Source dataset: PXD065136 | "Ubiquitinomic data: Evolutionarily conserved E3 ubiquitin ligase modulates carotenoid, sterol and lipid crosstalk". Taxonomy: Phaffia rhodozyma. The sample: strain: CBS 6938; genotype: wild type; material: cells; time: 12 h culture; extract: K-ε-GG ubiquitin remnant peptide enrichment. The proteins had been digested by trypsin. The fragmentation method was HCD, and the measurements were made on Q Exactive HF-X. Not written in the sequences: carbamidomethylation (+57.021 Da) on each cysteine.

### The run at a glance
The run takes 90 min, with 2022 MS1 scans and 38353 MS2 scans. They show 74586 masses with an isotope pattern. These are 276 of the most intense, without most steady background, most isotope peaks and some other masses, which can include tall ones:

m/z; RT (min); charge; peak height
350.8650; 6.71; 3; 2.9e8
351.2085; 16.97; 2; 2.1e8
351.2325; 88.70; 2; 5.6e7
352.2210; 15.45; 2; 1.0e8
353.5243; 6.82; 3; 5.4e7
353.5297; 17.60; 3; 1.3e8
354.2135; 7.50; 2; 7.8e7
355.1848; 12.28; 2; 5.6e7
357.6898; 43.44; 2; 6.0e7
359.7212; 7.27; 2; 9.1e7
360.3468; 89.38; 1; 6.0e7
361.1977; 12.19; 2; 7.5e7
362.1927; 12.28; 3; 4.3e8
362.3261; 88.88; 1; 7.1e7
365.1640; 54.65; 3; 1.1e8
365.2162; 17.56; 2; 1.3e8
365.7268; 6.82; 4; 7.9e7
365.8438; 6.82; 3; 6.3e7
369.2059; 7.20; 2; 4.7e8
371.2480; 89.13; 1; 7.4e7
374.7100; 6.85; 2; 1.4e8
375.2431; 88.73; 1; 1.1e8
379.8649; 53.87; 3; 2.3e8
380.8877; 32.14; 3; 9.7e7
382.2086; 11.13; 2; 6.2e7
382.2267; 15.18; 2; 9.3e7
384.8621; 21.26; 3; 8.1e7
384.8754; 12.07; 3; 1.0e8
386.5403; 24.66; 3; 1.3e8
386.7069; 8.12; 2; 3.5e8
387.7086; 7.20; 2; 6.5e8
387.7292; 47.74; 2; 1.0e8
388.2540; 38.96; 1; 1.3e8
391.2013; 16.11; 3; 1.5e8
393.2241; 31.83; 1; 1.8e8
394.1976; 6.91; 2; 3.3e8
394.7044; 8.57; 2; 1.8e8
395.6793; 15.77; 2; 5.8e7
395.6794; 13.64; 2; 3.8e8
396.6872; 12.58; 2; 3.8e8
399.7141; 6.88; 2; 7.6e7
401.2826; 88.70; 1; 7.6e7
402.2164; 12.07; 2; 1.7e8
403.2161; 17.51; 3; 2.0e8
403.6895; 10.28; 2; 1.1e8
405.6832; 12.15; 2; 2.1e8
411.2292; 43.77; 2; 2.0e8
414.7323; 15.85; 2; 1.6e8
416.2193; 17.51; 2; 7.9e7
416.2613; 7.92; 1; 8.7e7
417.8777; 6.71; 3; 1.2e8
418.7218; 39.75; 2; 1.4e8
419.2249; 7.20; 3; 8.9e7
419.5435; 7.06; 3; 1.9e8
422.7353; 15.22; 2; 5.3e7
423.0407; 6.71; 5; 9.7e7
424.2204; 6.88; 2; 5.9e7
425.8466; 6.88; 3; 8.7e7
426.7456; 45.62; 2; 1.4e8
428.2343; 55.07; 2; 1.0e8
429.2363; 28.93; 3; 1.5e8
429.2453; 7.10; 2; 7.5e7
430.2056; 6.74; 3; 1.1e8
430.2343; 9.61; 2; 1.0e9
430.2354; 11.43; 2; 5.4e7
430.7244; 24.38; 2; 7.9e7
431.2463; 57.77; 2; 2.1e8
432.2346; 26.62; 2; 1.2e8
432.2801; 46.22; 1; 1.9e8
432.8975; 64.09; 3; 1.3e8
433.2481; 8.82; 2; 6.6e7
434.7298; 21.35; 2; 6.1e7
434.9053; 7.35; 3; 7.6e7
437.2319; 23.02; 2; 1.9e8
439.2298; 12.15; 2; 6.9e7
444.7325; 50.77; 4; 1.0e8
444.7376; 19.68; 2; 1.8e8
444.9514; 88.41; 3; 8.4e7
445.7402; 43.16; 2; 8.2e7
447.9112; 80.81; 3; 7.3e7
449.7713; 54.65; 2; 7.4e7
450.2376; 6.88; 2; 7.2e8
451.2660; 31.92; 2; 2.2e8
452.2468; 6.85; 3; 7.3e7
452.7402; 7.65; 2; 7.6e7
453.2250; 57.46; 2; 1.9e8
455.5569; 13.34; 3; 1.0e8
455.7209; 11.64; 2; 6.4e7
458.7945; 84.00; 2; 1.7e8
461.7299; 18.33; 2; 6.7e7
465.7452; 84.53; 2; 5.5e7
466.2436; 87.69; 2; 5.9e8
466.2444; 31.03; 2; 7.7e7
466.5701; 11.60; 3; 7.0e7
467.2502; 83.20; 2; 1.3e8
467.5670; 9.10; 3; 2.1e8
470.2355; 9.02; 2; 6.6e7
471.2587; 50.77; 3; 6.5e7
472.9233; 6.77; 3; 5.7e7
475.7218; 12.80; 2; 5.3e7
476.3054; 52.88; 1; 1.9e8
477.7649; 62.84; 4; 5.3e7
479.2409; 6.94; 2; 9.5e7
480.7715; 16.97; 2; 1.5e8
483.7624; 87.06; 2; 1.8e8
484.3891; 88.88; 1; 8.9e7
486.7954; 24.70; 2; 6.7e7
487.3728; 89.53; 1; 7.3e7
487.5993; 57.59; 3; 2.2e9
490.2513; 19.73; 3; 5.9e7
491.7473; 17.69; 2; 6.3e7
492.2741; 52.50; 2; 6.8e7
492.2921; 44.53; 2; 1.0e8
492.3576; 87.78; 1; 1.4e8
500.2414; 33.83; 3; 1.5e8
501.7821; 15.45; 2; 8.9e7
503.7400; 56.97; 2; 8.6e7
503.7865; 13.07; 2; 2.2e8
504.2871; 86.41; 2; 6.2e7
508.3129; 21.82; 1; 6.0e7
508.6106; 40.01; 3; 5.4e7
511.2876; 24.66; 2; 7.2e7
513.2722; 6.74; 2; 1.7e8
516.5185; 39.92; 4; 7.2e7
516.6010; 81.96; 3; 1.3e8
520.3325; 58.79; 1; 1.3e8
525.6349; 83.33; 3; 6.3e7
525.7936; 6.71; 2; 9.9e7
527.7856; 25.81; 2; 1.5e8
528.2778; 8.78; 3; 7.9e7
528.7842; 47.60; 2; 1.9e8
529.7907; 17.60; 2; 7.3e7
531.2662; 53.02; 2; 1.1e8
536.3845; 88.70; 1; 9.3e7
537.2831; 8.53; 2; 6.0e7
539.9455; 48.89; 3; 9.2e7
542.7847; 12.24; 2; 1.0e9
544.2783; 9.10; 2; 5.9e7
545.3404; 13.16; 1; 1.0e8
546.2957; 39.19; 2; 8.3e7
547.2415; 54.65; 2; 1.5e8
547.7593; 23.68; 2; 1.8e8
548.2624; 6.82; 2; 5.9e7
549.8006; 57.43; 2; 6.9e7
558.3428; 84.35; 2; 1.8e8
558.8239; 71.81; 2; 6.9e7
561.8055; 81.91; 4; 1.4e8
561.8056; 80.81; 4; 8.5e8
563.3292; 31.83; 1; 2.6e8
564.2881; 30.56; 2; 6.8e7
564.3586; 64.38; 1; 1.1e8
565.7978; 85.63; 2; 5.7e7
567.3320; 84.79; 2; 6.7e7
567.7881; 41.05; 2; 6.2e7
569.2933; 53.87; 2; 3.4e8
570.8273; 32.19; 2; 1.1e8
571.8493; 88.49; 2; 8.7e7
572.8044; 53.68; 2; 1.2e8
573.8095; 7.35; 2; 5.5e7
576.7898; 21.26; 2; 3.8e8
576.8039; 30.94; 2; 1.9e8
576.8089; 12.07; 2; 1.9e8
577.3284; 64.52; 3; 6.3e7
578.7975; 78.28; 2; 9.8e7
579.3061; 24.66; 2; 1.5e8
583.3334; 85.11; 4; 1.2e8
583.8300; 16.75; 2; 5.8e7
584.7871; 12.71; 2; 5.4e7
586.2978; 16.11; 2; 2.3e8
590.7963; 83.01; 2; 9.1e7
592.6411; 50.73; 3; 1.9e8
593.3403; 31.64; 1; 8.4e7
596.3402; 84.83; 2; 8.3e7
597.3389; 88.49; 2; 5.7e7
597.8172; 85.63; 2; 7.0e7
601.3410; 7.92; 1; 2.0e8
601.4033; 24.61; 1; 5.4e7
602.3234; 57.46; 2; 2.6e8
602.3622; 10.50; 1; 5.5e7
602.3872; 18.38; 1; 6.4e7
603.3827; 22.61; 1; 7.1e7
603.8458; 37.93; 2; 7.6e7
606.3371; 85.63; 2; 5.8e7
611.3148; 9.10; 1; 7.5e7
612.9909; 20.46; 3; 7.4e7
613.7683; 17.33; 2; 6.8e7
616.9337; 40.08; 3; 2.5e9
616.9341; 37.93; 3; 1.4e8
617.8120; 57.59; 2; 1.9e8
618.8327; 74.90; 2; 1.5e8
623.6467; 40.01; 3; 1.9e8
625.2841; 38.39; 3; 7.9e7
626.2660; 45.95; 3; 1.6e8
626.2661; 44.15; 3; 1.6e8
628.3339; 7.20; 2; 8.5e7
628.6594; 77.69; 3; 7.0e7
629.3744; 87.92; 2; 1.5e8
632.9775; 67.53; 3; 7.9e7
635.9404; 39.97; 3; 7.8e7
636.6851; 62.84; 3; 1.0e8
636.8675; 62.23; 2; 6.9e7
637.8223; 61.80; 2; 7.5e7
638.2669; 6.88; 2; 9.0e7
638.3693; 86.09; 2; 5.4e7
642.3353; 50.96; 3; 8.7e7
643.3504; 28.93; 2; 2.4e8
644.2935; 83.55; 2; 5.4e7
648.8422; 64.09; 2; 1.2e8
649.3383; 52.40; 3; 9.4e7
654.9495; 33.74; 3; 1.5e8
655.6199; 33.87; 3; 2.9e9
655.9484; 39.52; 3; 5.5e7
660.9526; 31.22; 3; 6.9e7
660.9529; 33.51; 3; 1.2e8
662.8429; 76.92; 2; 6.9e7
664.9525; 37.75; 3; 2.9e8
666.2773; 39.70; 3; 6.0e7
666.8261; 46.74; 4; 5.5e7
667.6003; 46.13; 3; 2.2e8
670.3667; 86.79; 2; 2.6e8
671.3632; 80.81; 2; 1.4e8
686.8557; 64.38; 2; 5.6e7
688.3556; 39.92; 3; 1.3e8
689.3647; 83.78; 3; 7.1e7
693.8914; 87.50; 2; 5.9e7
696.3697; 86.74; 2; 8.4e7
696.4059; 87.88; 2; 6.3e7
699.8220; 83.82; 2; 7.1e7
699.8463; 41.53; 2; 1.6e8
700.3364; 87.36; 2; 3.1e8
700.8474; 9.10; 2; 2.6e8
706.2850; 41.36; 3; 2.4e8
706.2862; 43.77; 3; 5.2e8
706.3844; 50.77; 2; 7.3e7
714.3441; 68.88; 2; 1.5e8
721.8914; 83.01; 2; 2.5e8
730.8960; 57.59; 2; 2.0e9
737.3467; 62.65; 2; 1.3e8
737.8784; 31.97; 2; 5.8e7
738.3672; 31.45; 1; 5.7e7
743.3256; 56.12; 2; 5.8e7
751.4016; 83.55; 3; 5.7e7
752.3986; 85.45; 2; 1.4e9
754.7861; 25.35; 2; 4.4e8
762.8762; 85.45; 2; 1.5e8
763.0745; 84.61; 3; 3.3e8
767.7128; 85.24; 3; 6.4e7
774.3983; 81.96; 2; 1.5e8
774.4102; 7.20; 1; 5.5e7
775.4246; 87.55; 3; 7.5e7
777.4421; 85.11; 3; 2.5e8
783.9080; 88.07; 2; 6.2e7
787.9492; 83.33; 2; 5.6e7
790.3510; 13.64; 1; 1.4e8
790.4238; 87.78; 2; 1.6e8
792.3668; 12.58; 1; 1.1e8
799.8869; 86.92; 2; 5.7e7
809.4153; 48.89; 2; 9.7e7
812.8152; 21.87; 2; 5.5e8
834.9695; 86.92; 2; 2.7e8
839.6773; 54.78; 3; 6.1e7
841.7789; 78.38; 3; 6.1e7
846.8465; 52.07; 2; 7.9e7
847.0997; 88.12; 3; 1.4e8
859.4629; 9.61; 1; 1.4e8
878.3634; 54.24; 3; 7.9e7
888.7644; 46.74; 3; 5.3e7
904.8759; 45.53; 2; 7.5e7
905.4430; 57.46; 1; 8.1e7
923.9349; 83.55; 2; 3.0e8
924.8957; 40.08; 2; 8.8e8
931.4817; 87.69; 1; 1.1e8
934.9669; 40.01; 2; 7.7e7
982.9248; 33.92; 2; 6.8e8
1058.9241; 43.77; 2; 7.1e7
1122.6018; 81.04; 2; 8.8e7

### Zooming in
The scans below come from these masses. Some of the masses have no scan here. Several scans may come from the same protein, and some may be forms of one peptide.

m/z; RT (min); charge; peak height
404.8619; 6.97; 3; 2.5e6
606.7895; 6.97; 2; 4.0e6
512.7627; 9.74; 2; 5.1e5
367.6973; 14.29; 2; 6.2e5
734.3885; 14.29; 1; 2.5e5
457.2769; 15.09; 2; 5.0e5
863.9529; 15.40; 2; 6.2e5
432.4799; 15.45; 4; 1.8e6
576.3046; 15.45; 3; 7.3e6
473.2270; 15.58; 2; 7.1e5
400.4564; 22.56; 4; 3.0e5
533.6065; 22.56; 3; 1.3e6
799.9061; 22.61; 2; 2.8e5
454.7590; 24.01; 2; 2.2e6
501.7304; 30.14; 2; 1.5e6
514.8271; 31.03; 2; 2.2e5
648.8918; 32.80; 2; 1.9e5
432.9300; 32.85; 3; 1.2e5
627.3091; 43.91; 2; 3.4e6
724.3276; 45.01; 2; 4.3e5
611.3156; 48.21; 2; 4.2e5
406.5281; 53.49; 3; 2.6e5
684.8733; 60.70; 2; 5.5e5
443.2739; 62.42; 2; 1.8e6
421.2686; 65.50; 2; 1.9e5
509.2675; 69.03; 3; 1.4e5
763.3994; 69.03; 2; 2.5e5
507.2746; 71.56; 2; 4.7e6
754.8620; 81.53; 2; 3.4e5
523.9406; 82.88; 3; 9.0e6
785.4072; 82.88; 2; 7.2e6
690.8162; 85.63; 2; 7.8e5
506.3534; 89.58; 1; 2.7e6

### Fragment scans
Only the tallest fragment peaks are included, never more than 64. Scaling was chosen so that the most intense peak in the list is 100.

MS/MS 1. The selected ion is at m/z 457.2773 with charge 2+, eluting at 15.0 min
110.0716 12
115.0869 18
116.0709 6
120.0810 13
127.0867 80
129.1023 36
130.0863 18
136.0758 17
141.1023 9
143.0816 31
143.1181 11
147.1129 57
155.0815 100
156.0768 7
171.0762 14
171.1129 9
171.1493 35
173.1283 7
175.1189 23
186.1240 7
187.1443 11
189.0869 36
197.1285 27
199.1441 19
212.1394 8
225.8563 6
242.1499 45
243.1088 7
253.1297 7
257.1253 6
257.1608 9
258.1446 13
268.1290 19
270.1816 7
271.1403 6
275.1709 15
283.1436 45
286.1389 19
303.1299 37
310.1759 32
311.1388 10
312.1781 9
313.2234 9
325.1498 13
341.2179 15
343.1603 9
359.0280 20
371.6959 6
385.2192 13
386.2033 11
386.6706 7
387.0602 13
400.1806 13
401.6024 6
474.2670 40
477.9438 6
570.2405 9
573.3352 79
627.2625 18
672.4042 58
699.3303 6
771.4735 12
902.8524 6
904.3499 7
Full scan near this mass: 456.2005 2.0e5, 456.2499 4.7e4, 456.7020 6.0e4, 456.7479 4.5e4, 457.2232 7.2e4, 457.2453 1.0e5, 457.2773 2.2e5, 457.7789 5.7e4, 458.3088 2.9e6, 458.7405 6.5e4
Top hit: AAVVVAQQK [near certain]
Assigned peaks:
ion	m/z
y5	573.3352
y6	672.4042
y1	147.1129
b3	242.1499
y4	474.2670
y1-H2O	129.1023
b2	143.0816
y1-NH3	130.0863
a2	115.0869
b4	341.2179
y2	275.1709
y2-NH3	258.1446
y3-H2O	385.2192
y7	771.4735
y3-NH3	386.2033
a4	313.2234
y2-H2O	257.1608
AVV internal	270.1816

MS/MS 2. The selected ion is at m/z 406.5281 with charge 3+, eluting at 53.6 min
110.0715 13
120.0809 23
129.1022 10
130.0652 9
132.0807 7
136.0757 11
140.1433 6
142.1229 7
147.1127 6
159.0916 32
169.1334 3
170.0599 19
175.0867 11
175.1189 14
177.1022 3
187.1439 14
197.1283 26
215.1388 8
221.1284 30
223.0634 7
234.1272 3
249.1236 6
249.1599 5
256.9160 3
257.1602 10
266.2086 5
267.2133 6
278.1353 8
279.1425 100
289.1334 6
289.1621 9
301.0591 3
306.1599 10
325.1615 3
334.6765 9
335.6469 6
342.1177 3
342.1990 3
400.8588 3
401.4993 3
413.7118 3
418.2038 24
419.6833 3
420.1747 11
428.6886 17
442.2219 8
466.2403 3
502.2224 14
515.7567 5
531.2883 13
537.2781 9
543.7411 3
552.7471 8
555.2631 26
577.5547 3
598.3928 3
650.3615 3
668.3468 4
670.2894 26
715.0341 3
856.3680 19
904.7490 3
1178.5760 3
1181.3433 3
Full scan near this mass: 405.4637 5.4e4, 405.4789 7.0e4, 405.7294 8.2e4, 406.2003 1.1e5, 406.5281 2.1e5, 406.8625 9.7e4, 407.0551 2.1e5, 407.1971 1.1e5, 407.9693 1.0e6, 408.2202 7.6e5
Top hit: ITFWDHENR [near certain]
Assigned peaks:
ion	m/z
imm. W	159.0916
TF-CO internal	221.1284
y5	670.2894
b2-H2O	197.1283
y4	555.2631
y3	418.2038
imm. F	120.0809
y6	856.3680
y6^2+	428.6886
y7^2+	502.2224
y1	175.1189
a2	187.1439
imm. H	110.0715
y6-NH3^2+	420.1747
y2	289.1621
y8^2+	552.7471
y4^2+	278.1353
b2	215.1388
y5^2+	335.6469
TF internal	249.1236
y6-H2O^2+	419.6833
y8-H2O^2+	543.7411

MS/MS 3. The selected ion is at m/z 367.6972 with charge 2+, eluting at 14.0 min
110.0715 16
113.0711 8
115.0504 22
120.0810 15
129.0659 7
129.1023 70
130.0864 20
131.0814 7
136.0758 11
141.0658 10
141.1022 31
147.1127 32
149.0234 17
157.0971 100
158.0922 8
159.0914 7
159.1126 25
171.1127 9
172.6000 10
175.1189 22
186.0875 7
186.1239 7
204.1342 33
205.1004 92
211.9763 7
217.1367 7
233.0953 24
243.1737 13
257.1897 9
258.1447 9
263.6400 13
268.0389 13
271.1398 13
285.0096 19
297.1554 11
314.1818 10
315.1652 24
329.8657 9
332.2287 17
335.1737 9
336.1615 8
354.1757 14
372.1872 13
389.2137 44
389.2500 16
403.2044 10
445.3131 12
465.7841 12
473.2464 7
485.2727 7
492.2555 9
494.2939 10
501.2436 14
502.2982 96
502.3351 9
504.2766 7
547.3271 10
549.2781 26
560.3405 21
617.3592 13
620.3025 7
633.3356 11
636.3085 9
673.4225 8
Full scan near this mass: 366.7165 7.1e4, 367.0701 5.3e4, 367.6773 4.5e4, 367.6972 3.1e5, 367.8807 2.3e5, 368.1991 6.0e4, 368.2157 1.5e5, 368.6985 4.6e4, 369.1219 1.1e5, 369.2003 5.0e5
Top hit: TMLGQGK [near certain]
Assigned peaks:
ion	m/z
y5	502.2982
a2	205.1004
y1-H2O	129.1023
y4	389.2137
y2	204.1342
y1	147.1127
y3-NH3	315.1652
b2	233.0953
y1-NH3	130.0864
y4-NH3	372.1872
y6	633.3356
b4	403.2044
y3-H2O	314.1818
y5-NH3	485.2727
y2-H2O	186.1239

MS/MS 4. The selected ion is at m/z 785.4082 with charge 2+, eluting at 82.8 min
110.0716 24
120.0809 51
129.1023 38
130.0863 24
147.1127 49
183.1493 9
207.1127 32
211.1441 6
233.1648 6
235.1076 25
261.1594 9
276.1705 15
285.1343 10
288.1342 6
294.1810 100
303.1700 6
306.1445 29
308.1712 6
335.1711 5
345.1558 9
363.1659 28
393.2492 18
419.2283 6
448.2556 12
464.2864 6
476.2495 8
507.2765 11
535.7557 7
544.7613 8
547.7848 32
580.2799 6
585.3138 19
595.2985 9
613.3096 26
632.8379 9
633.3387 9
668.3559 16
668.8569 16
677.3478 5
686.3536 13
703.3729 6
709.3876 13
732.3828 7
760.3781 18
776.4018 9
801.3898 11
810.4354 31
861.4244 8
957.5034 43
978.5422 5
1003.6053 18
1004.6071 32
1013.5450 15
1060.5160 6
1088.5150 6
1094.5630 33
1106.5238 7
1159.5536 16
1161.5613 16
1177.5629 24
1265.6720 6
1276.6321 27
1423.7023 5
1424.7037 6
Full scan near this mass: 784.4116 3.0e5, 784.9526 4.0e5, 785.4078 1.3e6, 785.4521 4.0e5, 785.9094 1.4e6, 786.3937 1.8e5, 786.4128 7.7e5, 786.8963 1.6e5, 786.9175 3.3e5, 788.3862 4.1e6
Top hit: SFAGLHFTGSTAVFK [near certain]
Assigned peaks:
ion	m/z
y2	294.1810
imm. F	120.0809
y1	147.1127
y9	957.5034
y1-H2O	129.1023
y10	1094.5630
y10^2+	547.7848
a2	207.1127
y8	810.4354
b3	306.1445
b4	363.1659
b13	1276.6321
b6	613.3096
b2	235.1076
b12	1177.5629
y1-NH3	130.0863
imm. H	110.0716
a6	585.3138
b7	760.3781
y3	393.2492
y13^2+ M+1	668.8569
y13^2+	668.3559
b12-H2O	1159.5536
y2-H2O	276.1705
y7	709.3876
a5	448.2556
HF internal	285.1343
prec-H2O^2+	776.4018
b4-H2O	345.1558
y12^2+ M+1	633.3387
b6-H2O	595.2985
y12^2+	632.8379
b5	476.2495
b11-H2O^2+	544.7613
b8	861.4244
a7	732.3828
b11	1106.5238
b12-H2O^2+	580.2799
TAVF internal	419.2283
GLH internal	308.1712
y4	464.2864
b11-H2O	1088.5150
b3-H2O	288.1342
b14 M+1	1424.7037
b14	1423.7023
a4	335.1711

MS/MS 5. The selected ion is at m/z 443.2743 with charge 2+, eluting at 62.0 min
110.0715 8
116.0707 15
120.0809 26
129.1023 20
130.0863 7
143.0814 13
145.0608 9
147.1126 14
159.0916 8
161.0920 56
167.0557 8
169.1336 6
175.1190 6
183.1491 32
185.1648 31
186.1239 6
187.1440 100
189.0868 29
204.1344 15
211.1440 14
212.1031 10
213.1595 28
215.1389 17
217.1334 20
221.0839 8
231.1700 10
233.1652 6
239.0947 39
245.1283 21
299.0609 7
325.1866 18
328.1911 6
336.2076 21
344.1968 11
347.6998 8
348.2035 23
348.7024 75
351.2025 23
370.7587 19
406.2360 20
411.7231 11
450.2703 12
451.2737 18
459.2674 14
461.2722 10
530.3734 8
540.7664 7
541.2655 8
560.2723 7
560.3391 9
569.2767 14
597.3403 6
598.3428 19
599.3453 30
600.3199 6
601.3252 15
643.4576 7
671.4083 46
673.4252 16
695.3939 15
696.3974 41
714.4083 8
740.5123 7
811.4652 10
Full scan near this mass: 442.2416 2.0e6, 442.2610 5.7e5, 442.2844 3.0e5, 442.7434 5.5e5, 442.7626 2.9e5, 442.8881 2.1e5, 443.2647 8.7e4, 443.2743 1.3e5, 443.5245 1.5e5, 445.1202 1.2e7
Top hit: TLPNLLSK [likely]
Assigned peaks:
ion	m/z
a2	187.1440
y6	671.4083
y6^2+	336.2076
y1-H2O	129.1023
b2	215.1389
y1	147.1126
y1-NH3	130.0863

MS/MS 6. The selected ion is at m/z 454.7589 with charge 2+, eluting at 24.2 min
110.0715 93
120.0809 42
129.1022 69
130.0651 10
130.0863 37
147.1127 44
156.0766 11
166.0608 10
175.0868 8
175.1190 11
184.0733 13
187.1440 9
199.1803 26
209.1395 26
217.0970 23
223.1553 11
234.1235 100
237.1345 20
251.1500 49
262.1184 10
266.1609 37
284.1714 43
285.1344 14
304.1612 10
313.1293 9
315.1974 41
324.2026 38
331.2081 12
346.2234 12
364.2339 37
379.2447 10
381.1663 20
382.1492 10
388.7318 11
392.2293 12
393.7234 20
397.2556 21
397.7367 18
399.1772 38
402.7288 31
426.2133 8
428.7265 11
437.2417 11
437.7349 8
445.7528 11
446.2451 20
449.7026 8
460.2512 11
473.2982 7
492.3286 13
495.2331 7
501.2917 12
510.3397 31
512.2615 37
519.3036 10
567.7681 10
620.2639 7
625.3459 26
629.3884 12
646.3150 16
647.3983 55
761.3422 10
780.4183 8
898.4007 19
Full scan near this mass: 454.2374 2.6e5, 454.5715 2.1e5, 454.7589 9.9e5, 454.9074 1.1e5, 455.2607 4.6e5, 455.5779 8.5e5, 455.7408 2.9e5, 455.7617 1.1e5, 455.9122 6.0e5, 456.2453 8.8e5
Top hit: NFHLIHK [near certain]
Assigned peaks:
ion	m/z
a2	234.1235
imm. H	110.0715
y1-H2O	129.1022
y5	647.3983
HL internal	251.1500
y1	147.1127
y2	284.1714
imm. F	120.0809
y5^2+	324.2026
b3	399.1772
y2-H2O	266.1609
b4	512.2615
y1-NH3	130.0863
y4	510.3397
b5	625.3459
y3	397.2556
b3-H2O	381.1663
prec-NH3^2+	446.2451
y6^2+	397.7367
FH internal	285.1344
y4-H2O	492.3286
HLIH internal	501.2917
prec-H2O^2+	445.7528
HL-CO internal	223.1553
y3-H2O	379.2447
b3-NH3	382.1492
b2	262.1184
b4-NH3	495.2331
Further peaks fit a co-eluting peptide: LIHVHDGEEGVR, 3+, precursor 454.24. Ions: y1 175.1190, y3 331.2081, b3 364.2339, y4 460.2512, y6 646.3150, y7 761.3422, y8 898.4007

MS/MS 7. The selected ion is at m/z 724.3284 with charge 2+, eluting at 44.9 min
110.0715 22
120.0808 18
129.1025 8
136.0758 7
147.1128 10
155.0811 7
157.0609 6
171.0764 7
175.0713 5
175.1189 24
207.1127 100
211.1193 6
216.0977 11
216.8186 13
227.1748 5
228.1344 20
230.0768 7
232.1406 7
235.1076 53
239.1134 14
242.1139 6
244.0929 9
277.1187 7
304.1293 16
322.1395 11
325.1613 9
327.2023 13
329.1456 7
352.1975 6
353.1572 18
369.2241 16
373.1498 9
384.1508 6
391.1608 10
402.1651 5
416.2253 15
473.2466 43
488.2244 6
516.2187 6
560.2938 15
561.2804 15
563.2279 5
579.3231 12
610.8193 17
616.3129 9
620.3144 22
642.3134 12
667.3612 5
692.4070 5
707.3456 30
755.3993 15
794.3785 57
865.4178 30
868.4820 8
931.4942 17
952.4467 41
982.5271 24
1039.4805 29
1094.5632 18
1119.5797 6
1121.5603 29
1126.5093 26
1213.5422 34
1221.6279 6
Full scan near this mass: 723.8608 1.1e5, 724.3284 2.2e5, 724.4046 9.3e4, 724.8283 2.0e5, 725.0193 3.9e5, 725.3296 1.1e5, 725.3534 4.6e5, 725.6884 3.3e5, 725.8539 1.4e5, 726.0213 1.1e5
Top hit: SFSSSSASSFGPSGR [near certain]
Assigned peaks:
ion	m/z
a2	207.1127
y8	794.3785
b2	235.1076
y5	473.2466
y10	952.4467
y13	1213.5422
y7	707.3456
y9	865.4178
y11	1039.4805
y12	1126.5093
y1	175.1189
y6	620.3144
imm. F	120.0808
b3-H2O	304.1293
y4	416.2253
b3	322.1395
b4-H2O	391.1608
GP internal	155.0811
y2	232.1406
SS-H2O internal	157.0609
GPS internal	242.1139
SS internal	175.0713

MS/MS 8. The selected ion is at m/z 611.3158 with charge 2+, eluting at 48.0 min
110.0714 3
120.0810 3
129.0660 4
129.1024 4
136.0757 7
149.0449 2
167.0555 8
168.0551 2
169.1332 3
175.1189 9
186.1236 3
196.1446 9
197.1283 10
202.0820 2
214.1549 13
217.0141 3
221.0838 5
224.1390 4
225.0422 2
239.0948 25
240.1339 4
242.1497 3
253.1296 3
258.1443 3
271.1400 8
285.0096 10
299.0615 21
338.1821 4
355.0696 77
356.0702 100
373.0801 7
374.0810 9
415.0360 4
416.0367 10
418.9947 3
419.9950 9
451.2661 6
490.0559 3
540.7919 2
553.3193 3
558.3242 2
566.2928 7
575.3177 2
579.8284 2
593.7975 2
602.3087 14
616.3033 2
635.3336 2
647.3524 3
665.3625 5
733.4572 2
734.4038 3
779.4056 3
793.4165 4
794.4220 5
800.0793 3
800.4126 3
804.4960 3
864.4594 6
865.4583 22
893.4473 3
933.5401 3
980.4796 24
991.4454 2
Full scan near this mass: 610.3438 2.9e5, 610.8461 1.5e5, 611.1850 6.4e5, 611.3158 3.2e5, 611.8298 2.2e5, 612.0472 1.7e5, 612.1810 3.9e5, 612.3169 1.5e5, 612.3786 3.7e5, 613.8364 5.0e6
Top hit: QISNNVDLYR [near certain]
Assigned peaks:
ion	m/z
y8	980.4796
prec-H2O^2+	602.3087
a2	214.1549
y1	175.1189
y4	566.2928
imm. Y	136.0757
y3	451.2661
y5	665.3625
y2	338.1821
b2-H2O	224.1390
y7	893.4473
y6	779.4056
b2	242.1497
y5-H2O	647.3524

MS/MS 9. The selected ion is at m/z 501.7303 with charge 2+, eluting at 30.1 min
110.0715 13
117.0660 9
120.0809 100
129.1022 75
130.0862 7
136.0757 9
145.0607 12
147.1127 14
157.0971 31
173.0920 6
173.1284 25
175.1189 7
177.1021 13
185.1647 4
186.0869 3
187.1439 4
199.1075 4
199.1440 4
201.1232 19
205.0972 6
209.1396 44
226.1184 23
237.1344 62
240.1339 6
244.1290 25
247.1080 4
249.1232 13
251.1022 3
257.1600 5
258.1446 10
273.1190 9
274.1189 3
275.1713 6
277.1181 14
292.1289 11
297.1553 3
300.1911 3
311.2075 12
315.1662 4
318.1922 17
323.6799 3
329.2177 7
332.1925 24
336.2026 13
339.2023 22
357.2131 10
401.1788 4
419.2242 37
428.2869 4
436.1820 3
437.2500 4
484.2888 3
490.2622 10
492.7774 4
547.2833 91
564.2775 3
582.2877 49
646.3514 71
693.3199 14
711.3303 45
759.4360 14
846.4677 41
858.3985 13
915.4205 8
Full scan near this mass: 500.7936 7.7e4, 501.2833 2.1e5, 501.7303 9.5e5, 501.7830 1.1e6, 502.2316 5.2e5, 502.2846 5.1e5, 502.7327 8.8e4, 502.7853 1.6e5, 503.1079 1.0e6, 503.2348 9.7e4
Top hit: SGFEYSGQK [near certain]
Assigned peaks:
ion	m/z
imm. F	120.0809
y1-H2O	129.1022
y5	582.2877
y6	711.3303
y4	419.2242
y3	332.1925
y6-H2O	693.3199
y1	147.1127
y7	858.3985
b2	145.0607
b3	292.1289
y2-NH3	258.1446
SGQ internal	273.1190
a2	117.0660
imm. Y	136.0757
y8	915.4205
y1-NH3	130.0862
y2	275.1713
y2-H2O	257.1600
y3-NH3	315.1662
YSGQ internal	436.1820
b3-H2O	274.1189
y5-H2O	564.2775

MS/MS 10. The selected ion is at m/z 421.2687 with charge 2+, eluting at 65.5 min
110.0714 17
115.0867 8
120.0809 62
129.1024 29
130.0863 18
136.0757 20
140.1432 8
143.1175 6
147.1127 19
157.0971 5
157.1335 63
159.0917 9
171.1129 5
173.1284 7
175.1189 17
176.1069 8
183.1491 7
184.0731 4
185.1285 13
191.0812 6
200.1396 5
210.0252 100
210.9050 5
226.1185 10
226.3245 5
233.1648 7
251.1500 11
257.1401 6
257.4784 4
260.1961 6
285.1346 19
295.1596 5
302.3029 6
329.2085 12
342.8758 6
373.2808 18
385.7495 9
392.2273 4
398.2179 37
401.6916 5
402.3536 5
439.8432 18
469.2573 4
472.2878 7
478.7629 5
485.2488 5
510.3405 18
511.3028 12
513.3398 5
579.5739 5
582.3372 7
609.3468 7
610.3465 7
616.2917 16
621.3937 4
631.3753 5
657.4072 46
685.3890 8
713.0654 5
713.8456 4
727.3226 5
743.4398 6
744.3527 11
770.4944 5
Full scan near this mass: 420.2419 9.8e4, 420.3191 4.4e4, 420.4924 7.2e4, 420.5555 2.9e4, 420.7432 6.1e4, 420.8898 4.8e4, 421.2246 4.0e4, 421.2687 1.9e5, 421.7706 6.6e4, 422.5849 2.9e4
Top hit: ALFHLLK [near certain]
Assigned peaks:
ion	m/z
a2	157.1335
imm. F	120.0809
y5	657.4072
LFH internal	398.2179
y1-H2O	129.1024
y1	147.1127
y4	510.3405
y3	373.2808
y1-NH3	130.0863
imm. H	110.0714
b2	185.1285
LFHL internal	511.3028
y5^2+	329.2085
y6^2+	385.7495
b5	582.3372
y2	260.1961
y6	770.4944
b4	469.2573

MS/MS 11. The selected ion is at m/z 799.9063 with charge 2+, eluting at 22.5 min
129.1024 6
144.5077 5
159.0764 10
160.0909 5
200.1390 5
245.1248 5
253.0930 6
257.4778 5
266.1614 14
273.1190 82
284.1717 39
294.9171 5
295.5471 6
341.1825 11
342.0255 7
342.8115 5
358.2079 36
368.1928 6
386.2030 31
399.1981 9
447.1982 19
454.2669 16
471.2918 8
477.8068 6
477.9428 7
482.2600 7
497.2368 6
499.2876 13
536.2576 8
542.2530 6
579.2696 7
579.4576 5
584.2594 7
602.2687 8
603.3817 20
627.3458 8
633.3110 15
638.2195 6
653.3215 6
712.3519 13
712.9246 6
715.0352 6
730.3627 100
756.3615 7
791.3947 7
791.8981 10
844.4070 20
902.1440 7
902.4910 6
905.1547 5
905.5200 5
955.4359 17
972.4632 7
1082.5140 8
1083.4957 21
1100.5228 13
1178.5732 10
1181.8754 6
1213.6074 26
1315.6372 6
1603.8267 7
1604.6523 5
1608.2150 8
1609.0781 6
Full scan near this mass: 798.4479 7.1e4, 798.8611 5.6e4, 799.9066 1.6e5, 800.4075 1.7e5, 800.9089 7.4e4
Top hit: TGNILQQNPPHDHK [near certain]
Assigned peaks:
ion	m/z
y6	730.3627
b3	273.1190
y2	284.1717
a4	358.2079
b4	386.2030
y10	1213.6074
y9-NH3	1083.4957
y7	844.4070
PPHD internal	447.1982
y8-NH3	955.4359
y5	633.3110
y2-H2O	266.1614
b5	499.2876
y6-H2O	712.3519
y9	1100.5228
prec-NH3^2+ M+1	791.8981
b2	159.0764
y3	399.1981
b6	627.3458
y4	536.2576
a5	471.2918
y9-H2O	1082.5140
PPHDH internal	584.2594
y8	972.4632
b5-NH3	482.2600
prec-NH3^2+	791.3947
y9-NH3^2+	542.2530
y1-H2O	129.1024
b12	1315.6372
b4-H2O	368.1928
HD internal	253.0930
a3	245.1248

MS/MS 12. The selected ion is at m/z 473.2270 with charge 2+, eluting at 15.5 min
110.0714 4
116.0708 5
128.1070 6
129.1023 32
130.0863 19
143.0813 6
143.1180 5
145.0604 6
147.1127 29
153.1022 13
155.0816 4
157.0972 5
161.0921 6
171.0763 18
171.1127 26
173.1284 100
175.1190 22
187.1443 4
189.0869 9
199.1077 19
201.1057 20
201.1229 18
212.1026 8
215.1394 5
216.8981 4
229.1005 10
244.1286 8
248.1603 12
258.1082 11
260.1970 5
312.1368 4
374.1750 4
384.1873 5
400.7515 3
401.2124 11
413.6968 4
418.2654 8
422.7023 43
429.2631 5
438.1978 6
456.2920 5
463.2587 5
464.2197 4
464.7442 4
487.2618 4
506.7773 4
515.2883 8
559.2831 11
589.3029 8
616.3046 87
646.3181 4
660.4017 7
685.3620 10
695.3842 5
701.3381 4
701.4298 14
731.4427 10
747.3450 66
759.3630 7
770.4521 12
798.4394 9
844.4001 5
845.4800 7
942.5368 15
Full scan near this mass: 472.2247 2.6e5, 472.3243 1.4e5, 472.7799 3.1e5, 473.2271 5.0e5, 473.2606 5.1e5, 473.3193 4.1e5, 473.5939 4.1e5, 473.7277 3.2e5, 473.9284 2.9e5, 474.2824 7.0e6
Top hit: TPMGGTPER [near certain]
Assigned peaks:
ion	m/z
y6	616.3046
y7	747.3450
y8^2+	422.7023
a2	171.1127
y1	175.1190
b2	199.1077
y5	559.2831
y3	401.2124
y3-NH3	384.1873
y8	844.4001
b3-H2O	312.1368
y8-H2O^2+	413.6968
prec-H2O^2+	464.2197
y7^2+	374.1750
Further peaks fit a co-eluting peptide: SGVSRPTIK, 2+, precursor 472.78. Ions: b2 145.0604, y1 147.1127, b3 244.1286, y2 260.1970, b5 487.2618, b7 685.3620, y6 701.4298

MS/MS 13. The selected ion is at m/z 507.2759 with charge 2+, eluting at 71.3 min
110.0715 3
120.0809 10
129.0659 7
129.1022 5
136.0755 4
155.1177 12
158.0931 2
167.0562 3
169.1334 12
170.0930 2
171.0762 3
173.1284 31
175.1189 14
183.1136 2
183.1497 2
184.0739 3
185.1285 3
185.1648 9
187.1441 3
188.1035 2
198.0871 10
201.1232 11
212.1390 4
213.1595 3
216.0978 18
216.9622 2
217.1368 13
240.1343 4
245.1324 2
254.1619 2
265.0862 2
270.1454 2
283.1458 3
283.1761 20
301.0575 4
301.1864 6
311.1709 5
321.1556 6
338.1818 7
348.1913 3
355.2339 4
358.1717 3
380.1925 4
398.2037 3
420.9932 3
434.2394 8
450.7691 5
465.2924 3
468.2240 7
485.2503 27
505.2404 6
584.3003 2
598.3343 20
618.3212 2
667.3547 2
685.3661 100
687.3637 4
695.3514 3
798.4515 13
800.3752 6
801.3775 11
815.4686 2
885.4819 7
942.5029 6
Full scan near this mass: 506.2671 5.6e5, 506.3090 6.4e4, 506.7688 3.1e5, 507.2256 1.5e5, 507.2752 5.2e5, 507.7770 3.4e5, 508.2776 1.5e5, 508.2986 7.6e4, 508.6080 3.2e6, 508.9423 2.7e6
Top hit: AGSISIFYR [near certain]
Assigned peaks:
ion	m/z
y5	685.3661
SI-CO internal	173.1284
y3	485.2503
y4	598.3343
b3	216.0978
y1	175.1189
y6	798.4515
SI internal	201.1232
b3-H2O	198.0871
imm. F	120.0809
y7-H2O^2+	434.2394
b2	129.0659
y7	885.4819
y2	338.1818
y3-NH3	468.2240
y8	942.5029
y2-NH3	321.1556
b4-H2O	311.1709
imm. Y	136.0755
SIF internal	348.1913
b5-H2O	398.2037
y1-NH3	158.0931
y5-H2O	667.3547
a3	188.1035
SI-H2O internal	183.1136

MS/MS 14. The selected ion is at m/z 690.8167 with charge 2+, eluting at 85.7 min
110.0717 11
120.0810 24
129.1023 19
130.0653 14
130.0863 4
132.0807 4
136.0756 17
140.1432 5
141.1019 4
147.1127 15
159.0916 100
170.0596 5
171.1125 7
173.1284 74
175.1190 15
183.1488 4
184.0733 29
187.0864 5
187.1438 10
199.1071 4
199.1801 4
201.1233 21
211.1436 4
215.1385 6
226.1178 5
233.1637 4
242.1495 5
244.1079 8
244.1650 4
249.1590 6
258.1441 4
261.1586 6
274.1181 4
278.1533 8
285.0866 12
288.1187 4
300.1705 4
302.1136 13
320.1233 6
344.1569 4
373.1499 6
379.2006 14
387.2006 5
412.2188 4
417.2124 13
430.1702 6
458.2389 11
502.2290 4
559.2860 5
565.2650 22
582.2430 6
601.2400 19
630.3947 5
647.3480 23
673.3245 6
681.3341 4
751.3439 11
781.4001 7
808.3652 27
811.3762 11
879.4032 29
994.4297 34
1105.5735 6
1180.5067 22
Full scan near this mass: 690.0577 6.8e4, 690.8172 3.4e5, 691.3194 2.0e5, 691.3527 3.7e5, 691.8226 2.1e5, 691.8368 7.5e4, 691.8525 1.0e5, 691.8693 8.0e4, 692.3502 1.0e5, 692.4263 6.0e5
Top hit: SLWDAGWGETMK [near certain]
Assigned peaks:
ion	m/z
imm. W	159.0916
a2	173.1284
y9	994.4297
y8	879.4032
y7	808.3652
y5	565.2650
y10	1180.5067
b2	201.1233
y1-H2O	129.1023
y1	147.1127
y3	379.2006
WD internal	302.1136
y6	751.3439
GW internal	244.1079
y2	278.1533
WDAG internal	430.1702
WDA internal	373.1499
y10-NH3^2+	582.2430
b3	387.2006
GET internal	288.1187
y1-NH3	130.0863
b4	502.2290
WD-CO internal	274.1181
LW internal	300.1705

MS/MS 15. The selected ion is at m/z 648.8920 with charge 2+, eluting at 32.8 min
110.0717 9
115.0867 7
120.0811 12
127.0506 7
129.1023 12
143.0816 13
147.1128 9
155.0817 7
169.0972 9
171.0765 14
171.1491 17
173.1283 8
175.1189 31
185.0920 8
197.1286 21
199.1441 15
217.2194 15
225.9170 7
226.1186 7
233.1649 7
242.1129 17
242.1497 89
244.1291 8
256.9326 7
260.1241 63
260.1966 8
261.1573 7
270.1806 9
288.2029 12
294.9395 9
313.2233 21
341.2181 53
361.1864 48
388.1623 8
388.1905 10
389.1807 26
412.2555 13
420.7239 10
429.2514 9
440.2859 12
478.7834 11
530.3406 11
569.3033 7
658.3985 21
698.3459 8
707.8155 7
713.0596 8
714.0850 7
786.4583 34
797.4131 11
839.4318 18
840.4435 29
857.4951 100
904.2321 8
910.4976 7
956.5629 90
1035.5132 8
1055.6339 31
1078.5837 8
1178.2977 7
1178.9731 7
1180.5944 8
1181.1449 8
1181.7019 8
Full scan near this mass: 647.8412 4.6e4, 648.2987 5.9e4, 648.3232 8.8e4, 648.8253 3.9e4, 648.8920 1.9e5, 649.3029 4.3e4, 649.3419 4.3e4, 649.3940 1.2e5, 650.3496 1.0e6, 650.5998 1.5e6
Relative to scan 1, the neutral mass is about 383.23 Da heavier. The peaks in common include that scan's b2, b3 and b4. Shifted by that mass: scan 1's y1 to 530.3406 (y3 here), y2 to 658.3985 (y4 here), y4 to 857.4951 (y6 here), y5 to 956.5629 (y7 here), y6 to 1055.6339 (y8 here).
Top hit: AAVVVAQQK[GG]LR [near certain]
Assigned peaks:
ion	m/z
y6	857.4951
y7	956.5629
b3	242.1497
b4	341.2181
y5	786.4583
y1	175.1189
y8	1055.6339
a4	313.2233
y4	658.3985
VV-CO internal	171.1491
VV internal	199.1441
b2	143.0816
b5	440.2859
y2	288.2029
y3	530.3406
y7^2+	478.7834
y6^2+	429.2514
AVV internal	270.1806
a2	115.0867

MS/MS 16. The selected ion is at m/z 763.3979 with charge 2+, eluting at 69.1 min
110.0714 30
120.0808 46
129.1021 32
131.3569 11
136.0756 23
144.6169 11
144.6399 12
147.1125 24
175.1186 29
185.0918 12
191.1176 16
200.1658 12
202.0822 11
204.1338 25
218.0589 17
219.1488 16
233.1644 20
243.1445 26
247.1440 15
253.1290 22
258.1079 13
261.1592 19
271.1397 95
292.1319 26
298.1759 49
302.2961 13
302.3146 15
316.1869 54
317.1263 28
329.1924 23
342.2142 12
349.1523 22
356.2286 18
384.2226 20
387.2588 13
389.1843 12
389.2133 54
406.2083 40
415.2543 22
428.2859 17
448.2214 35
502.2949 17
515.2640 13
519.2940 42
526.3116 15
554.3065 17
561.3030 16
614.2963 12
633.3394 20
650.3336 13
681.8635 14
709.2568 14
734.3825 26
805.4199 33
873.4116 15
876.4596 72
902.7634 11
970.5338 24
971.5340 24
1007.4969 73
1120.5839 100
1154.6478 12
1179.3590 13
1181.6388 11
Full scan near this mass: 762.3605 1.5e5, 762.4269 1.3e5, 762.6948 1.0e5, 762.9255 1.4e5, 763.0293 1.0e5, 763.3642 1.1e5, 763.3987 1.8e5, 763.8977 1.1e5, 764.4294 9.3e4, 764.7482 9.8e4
Compared with scan 3, this peptide measures about 791.40 Da heavier. Recurring here: that scan's y1, y2, y4, y5 and y6.
Top hit: YK[GG]LMAATMLGQGK [near certain]
Assigned peaks:
ion	m/z
y11	1120.5839
y10	1007.4969
y9	876.4596
y4	389.2133
b3	519.2940
b2	406.2083
y8	805.4199
y1-H2O	129.1021
y7	734.3825
y2	204.1338
y1	147.1125
imm. Y	136.0756
y6	633.3394
y5	502.2949
y12^2+	681.8635
b4	650.3336
b2-NH3	389.1843

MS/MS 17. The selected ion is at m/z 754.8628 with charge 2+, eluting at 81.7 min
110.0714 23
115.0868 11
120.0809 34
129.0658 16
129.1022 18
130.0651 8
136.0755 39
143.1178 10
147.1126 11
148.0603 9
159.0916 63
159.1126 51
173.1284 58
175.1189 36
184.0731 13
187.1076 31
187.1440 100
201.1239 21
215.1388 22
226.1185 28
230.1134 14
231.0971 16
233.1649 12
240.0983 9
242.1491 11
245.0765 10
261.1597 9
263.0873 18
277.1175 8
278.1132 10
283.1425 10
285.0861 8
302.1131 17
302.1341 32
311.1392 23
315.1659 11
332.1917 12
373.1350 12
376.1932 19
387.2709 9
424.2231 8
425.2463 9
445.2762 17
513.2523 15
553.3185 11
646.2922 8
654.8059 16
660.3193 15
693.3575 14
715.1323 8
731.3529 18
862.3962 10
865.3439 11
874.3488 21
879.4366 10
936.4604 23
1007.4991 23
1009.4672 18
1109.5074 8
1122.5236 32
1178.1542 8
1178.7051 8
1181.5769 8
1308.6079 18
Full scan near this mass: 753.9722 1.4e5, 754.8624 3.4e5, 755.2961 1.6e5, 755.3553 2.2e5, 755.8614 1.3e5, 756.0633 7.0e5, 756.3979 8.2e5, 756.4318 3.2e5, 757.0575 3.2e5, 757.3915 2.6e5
Relative to scan 14, this peptide measures about 128.09 Da heavier. Shared peaks include scan 14's b2 and y1. Moved by the same mass: scan 14's y5 to 693.3575 (y6 here), y6 to 879.4366 (y7 here), y7 to 936.4604 (y8 here), y8 to 1007.4991 (y9 here), y9 to 1122.5236 (y10 here).
Top hit: SLWDAGWGETMKK [near certain]
Assigned peaks:
ion	m/z
imm. W	159.0916
a2	173.1284
y10	1122.5236
y8	936.4604
y9	1007.4991
b2	201.1239
y1-H2O	129.1022
y11	1308.6079
y11^2+	654.8059
y6	693.3575
y1	147.1126
y7	879.4366
y11-NH3^2+	646.2922

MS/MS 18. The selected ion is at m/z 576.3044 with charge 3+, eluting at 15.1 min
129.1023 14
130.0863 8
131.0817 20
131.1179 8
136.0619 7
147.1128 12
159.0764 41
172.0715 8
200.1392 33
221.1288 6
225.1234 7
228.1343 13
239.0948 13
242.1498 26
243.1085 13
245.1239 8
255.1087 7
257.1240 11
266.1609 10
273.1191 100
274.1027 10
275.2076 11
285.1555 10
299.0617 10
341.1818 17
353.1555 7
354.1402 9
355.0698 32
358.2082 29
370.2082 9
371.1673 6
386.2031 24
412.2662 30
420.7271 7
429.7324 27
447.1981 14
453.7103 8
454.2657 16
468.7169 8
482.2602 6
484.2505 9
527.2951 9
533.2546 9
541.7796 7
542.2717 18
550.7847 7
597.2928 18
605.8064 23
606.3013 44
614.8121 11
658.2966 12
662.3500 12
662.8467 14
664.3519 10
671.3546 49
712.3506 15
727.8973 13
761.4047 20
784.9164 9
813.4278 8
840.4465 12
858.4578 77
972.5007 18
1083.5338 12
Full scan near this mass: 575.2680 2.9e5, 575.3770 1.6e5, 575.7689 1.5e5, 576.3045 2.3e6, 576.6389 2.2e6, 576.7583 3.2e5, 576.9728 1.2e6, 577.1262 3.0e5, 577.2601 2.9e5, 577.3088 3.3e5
Relative to scan 11, this peptide measures about 128.09 Da heavier. The peaks in common include that scan's b2, b3 and b4. Shifted by that mass: scan 11's y2 to 412.2662 (y3 here), y3 to 527.2951 (y4 here), y4 to 664.3519 (y5 here), y5 to 761.4047 (y6 here), y6 to 858.4578 (y7 here).
Top hit: TGNILQQNPPHDHKK [near certain]
Assigned peaks:
ion	m/z
b3	273.1191
y7	858.4578
y11^2+	671.3546
y10-NH3^2+	606.3013
b2	159.0764
NI-CO internal	200.1392
y3	412.2662
a4	358.2082
y7^2+	429.7324
LQ internal	242.1498
b4	386.2031
y10-H2O^2+	605.8064
y6	761.4047
a2	131.0817
y9-NH3^2+	542.2717
y8	972.5007
PPHDHK internal	712.3506
y11-NH3^2+	662.8467
PPHD internal	447.1981
y1-H2O	129.1023
NI internal	228.1343
y12^2+	727.8973
QN internal	243.1085
y7-H2O	840.4465
y1	147.1128
y9-NH3	1083.5338
y11-H2O^2+	662.3500
y2	275.2076
QQ internal	257.1240
y10^2+	614.8121
HK internal	266.1609
GNI internal	285.1555
y5	664.3519
y4	527.2951
y13^2+	784.9164
LQQN internal	484.2505
LQQ internal	370.2082
GN internal	172.0715
y1-NH3	130.0863
a3	245.1239
y14^2+	813.4278
b3-H2O	255.1087
y9^2+	550.7847
y9-H2O^2+	541.7796
y7-H2O^2+	420.7271
QQN internal	371.1673
b5-NH3	482.2602

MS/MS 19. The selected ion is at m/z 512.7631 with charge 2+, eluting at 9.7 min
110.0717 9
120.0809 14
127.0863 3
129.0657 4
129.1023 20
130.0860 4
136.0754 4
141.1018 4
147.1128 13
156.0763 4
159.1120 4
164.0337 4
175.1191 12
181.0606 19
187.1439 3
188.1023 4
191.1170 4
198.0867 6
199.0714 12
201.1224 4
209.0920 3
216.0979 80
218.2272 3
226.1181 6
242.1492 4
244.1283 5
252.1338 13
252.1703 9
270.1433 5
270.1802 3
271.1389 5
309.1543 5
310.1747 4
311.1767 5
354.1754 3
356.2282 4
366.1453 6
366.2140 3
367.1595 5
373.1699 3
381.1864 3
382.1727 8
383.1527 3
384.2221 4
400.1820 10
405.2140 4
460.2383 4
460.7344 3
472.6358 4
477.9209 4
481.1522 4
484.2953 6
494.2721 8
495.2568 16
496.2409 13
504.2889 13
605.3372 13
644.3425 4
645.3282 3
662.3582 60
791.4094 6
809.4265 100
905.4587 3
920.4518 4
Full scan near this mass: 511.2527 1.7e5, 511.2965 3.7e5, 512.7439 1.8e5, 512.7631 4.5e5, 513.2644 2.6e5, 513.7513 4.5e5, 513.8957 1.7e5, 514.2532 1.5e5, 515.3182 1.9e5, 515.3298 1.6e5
Top hit: SQFGTSK[GG]R [near certain]
Assigned peaks:
ion	m/z
y6	809.4265
b2	216.0979
y5	662.3582
imm. F	120.0809
y4	605.3372
y3	504.2889
y1	175.1191
b2-NH3	199.0714
b2-H2O	198.0867
y6-H2O	791.4094
y5-H2O	644.3425
y6^2+	405.2140
y7-H2O^2+	460.2383
a2	188.1023
y7-NH3	920.4518
y7-NH3^2+	460.7344
y5-NH3	645.3282

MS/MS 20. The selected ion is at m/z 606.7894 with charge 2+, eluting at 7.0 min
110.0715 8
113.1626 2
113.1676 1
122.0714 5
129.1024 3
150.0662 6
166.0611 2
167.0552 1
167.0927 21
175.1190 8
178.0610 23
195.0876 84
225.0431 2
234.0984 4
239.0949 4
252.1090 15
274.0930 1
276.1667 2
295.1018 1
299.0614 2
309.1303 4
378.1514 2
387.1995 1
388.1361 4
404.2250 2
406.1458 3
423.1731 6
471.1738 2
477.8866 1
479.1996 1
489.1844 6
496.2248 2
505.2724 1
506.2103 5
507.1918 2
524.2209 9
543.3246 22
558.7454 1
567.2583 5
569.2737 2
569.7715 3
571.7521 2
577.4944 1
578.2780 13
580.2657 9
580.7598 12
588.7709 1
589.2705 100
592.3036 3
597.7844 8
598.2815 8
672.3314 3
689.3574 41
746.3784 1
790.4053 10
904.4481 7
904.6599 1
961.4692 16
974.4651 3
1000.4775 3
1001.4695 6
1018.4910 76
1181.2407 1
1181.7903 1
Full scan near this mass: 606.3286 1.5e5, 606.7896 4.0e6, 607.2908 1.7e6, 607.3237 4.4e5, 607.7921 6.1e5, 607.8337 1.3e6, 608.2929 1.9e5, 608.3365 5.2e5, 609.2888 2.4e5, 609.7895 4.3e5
Top hit: GHGGNTPSTQTR [near certain]
Assigned peaks:
ion	m/z
b2	195.0876
y10	1018.4910
y6	689.3574
a2	167.0927
y9	961.4692
b3	252.1090
y11^2+	578.2780
y7	790.4053
b6	524.2209
imm. H	110.0715
y1	175.1190
prec-NH3^2+	598.2815
prec-H2O^2+	597.7844
y8	904.4481
b5	423.1731
y10-NH3	1001.4695
b6-H2O	506.2103
b4	309.1303
b3-H2O	234.0984
y5	592.3036
b5-NH3	406.1458
y10-H2O	1000.4775
y6-NH3	672.3314
y11-H2O^2+ M+1	569.7715
a6	496.2248
y11-H2O^2+	569.2737
y2	276.1667
y3	404.2250
b6-NH3	507.1918
y4	505.2724
y3-NH3	387.1995

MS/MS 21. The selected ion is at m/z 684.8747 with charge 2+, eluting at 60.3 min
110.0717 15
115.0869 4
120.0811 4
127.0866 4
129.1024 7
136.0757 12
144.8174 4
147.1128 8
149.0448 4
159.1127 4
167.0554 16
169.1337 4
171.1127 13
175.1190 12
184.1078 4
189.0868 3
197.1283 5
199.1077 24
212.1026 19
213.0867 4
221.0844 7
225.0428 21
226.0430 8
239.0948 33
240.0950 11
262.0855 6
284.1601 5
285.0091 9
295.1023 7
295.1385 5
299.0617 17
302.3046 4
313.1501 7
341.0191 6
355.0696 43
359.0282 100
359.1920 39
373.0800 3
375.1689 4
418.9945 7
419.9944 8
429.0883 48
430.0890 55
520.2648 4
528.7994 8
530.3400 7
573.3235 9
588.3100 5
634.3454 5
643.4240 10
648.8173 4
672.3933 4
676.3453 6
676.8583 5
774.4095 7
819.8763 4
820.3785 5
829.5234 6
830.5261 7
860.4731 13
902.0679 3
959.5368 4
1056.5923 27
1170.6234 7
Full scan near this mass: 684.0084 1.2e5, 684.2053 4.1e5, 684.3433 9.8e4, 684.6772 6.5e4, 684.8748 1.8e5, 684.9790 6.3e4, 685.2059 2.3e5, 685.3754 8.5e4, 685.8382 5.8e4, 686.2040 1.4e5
Top hit: TPNPVSTVTLPDK [near certain]
Assigned peaks:
ion	m/z
y3	359.1920
y10	1056.5923
b2	199.1077
a2	171.1127
y8	860.4731
y5	573.3235
y1	147.1128
y10^2+	528.7994
y1-H2O	129.1024
y11	1170.6234
b3	313.1501
PVS internal	284.1601
y12^2+	634.3454
b3-H2O	295.1385
y6	672.3933
y9	959.5368

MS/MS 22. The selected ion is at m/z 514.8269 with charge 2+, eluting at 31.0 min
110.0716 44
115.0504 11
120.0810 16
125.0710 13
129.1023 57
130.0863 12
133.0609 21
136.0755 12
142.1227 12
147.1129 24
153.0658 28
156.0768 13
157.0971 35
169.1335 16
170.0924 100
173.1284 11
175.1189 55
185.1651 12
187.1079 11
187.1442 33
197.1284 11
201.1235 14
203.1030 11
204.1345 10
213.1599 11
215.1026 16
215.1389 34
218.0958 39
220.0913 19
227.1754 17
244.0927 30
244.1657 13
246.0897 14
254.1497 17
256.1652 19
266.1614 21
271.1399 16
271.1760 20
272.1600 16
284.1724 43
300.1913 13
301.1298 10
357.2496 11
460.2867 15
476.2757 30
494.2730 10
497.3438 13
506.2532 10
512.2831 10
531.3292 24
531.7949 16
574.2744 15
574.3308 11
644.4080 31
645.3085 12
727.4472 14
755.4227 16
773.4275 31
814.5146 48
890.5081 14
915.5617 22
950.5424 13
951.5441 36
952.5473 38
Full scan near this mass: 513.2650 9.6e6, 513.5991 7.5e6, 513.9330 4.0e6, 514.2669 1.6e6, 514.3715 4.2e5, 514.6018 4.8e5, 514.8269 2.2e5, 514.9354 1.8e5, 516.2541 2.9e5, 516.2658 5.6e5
Top hit: ITGLIAK[GG]AK [near certain]
Assigned peaks:
ion	m/z
y1-H2O	129.1023
y7	814.5146
b2	215.1389
a2	187.1442
y5	644.4080
y1	147.1129
y4	531.3292
y8	915.5617
b3-H2O	254.1497
b3	272.1600
y3	460.2867
y2-NH3	201.1235
a3	244.1657
y1-NH3	130.0863
b2-H2O	197.1284

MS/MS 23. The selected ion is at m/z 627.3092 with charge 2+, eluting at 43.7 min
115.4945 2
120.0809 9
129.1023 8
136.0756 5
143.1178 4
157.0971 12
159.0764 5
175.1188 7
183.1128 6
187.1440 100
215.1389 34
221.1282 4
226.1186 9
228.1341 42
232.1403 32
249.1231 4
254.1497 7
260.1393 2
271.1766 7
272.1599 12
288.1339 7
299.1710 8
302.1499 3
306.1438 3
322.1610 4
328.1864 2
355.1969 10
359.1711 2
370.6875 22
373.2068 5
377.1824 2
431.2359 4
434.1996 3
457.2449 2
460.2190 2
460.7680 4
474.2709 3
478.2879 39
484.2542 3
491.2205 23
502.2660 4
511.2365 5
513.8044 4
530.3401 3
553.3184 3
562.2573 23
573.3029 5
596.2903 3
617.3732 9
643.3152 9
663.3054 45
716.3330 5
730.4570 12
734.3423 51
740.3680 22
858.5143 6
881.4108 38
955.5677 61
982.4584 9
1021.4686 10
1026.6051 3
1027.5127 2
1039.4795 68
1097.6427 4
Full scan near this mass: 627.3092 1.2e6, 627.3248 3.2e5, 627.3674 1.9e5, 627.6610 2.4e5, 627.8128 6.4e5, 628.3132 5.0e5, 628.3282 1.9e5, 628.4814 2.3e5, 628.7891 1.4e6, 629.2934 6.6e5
Top hit: TLGTFATAGSDGR [near certain]
Assigned peaks:
ion	m/z
a2	187.1440
y11	1039.4795
y8	734.3423
y7	663.3054
y9	881.4108
b2	215.1389
y2	232.1403
y6	562.2573
y5	491.2205
b3	272.1599
b4-H2O	355.1969
y11-H2O	1021.4686
y10	982.4584
imm. F	120.0809
GTF-H2O internal	288.1339
b3-H2O	254.1497
y1	175.1188
GT internal	159.0764
y11-H2O^2+	511.2365
b4	373.2068
y8-H2O	716.3330
b6-H2O	573.3029
TF-CO internal	221.1282
TF internal	249.1231
b5-H2O	502.2660
GTF internal	306.1438
y4	434.1996
GTFA internal	377.1824

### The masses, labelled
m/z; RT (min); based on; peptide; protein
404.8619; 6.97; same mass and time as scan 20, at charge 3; GHGGNTPSTQTR; mRNA export protein (Contains WD40 repeats) (A0A0F7SKA8)
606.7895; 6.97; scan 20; GHGGNTPSTQTR; mRNA export protein (Contains WD40 repeats) (A0A0F7SKA8)
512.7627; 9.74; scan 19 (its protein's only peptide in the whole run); SQFGTSK[GG]R; Uncharacterized protein (A0A0F7SUF7) (rests on one peptide)
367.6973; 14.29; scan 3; TMLGQGK; Multifunctional fusion protein (A0A0F7STK2)
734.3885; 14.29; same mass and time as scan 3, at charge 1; TMLGQGK; Multifunctional fusion protein (A0A0F7STK2)
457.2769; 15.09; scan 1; AAVVVAQQK; Multifunctional fusion protein (A0A0F7STK2)
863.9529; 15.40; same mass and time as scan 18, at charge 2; TGNILQQNPPHDHKK; Multifunctional fusion protein (A0A0F7STK2)
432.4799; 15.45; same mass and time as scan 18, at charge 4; TGNILQQNPPHDHKK; Multifunctional fusion protein (A0A0F7STK2)
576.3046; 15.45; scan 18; TGNILQQNPPHDHKK; Multifunctional fusion protein (A0A0F7STK2)
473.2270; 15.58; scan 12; TPMGGTPER; Uncharacterized protein (A0A0F7SMV7)
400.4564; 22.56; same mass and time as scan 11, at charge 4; TGNILQQNPPHDHK; Multifunctional fusion protein (A0A0F7STK2)
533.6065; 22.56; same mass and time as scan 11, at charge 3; TGNILQQNPPHDHK; Multifunctional fusion protein (A0A0F7STK2)
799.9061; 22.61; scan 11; TGNILQQNPPHDHK; Multifunctional fusion protein (A0A0F7STK2)
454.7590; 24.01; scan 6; NFHLIHK; Multifunctional fusion protein (A0A0F7STK2)
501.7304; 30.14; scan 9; SGFEYSGQK; Multifunctional fusion protein (A0A0F7STK2)
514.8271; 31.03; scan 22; ITGLIAK[GG]AK; Multifunctional fusion protein (A0A0F7STK2)
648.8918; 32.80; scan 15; AAVVVAQQK[GG]LR; Multifunctional fusion protein (A0A0F7STK2)
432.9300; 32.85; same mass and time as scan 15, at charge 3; AAVVVAQQK[GG]LR; Multifunctional fusion protein (A0A0F7STK2)
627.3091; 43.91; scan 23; TLGTFATAGSDGR; mRNA export protein (Contains WD40 repeats) (A0A0F7SKA8)
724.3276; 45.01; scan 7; SFSSSSASSFGPSGR; Uncharacterized protein (A0A0F7SMV7)
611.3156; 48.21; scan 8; QISNNVDLYR; Multifunctional fusion protein (A0A0F7STK2)
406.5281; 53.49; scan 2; ITFWDHENR; mRNA export protein (Contains WD40 repeats) (A0A0F7SKA8)
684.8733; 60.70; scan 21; TPNPVSTVTLPDK; mRNA export protein (Contains WD40 repeats) (A0A0F7SKA8)
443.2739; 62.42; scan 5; TLPNLLSK (uncertain); Uncharacterized protein (A0A0F7SMV7), if the peptide is right
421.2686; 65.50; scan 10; ALFHLLK; Uncharacterized protein (A0A0F7SMV7)
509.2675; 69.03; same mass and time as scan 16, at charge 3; YK[GG]LMAATMLGQGK; Multifunctional fusion protein (A0A0F7STK2)
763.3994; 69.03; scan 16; YK[GG]LMAATMLGQGK; Multifunctional fusion protein (A0A0F7STK2)
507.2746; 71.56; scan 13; AGSISIFYR; Multifunctional fusion protein (A0A0F7STK2)
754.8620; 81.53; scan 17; SLWDAGWGETMKK; Multifunctional fusion protein (A0A0F7STK2)
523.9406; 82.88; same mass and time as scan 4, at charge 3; SFAGLHFTGSTAVFK; Multifunctional fusion protein (A0A0F7STK2)
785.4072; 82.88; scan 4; SFAGLHFTGSTAVFK; Multifunctional fusion protein (A0A0F7STK2)
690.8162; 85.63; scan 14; SLWDAGWGETMK; Multifunctional fusion protein (A0A0F7STK2)
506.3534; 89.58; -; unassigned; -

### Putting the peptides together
- Scans 1, 3, 4, 6, 8, 9, 11, 13, 14, 15, 16, 17, 18 and 22: 14 peptides of Multifunctional fusion protein (A0A0F7STK2, Phaffia rhodozyma). These scans cover residues 56-70, 122-134, 260-274, 279-288, 301-307, 321-329, 341-353, 382-390, 469-479 and 513-521 of its 545 residues.
- Scans 2, 20, 21 and 23: 4 peptides of mRNA export protein (Contains WD40 repeats) (A0A0F7SKA8, Phaffia rhodozyma). These scans cover residues 141-153, 261-282 and 332-343 of its 361 residues.
- Scans 7, 10 and 12: 3 peptides of Uncharacterized protein (A0A0F7SMV7, Phaffia rhodozyma). These scans cover residues 222-236, 288-294 and 508-516 of its 777 residues. Scan 5 may belong here too.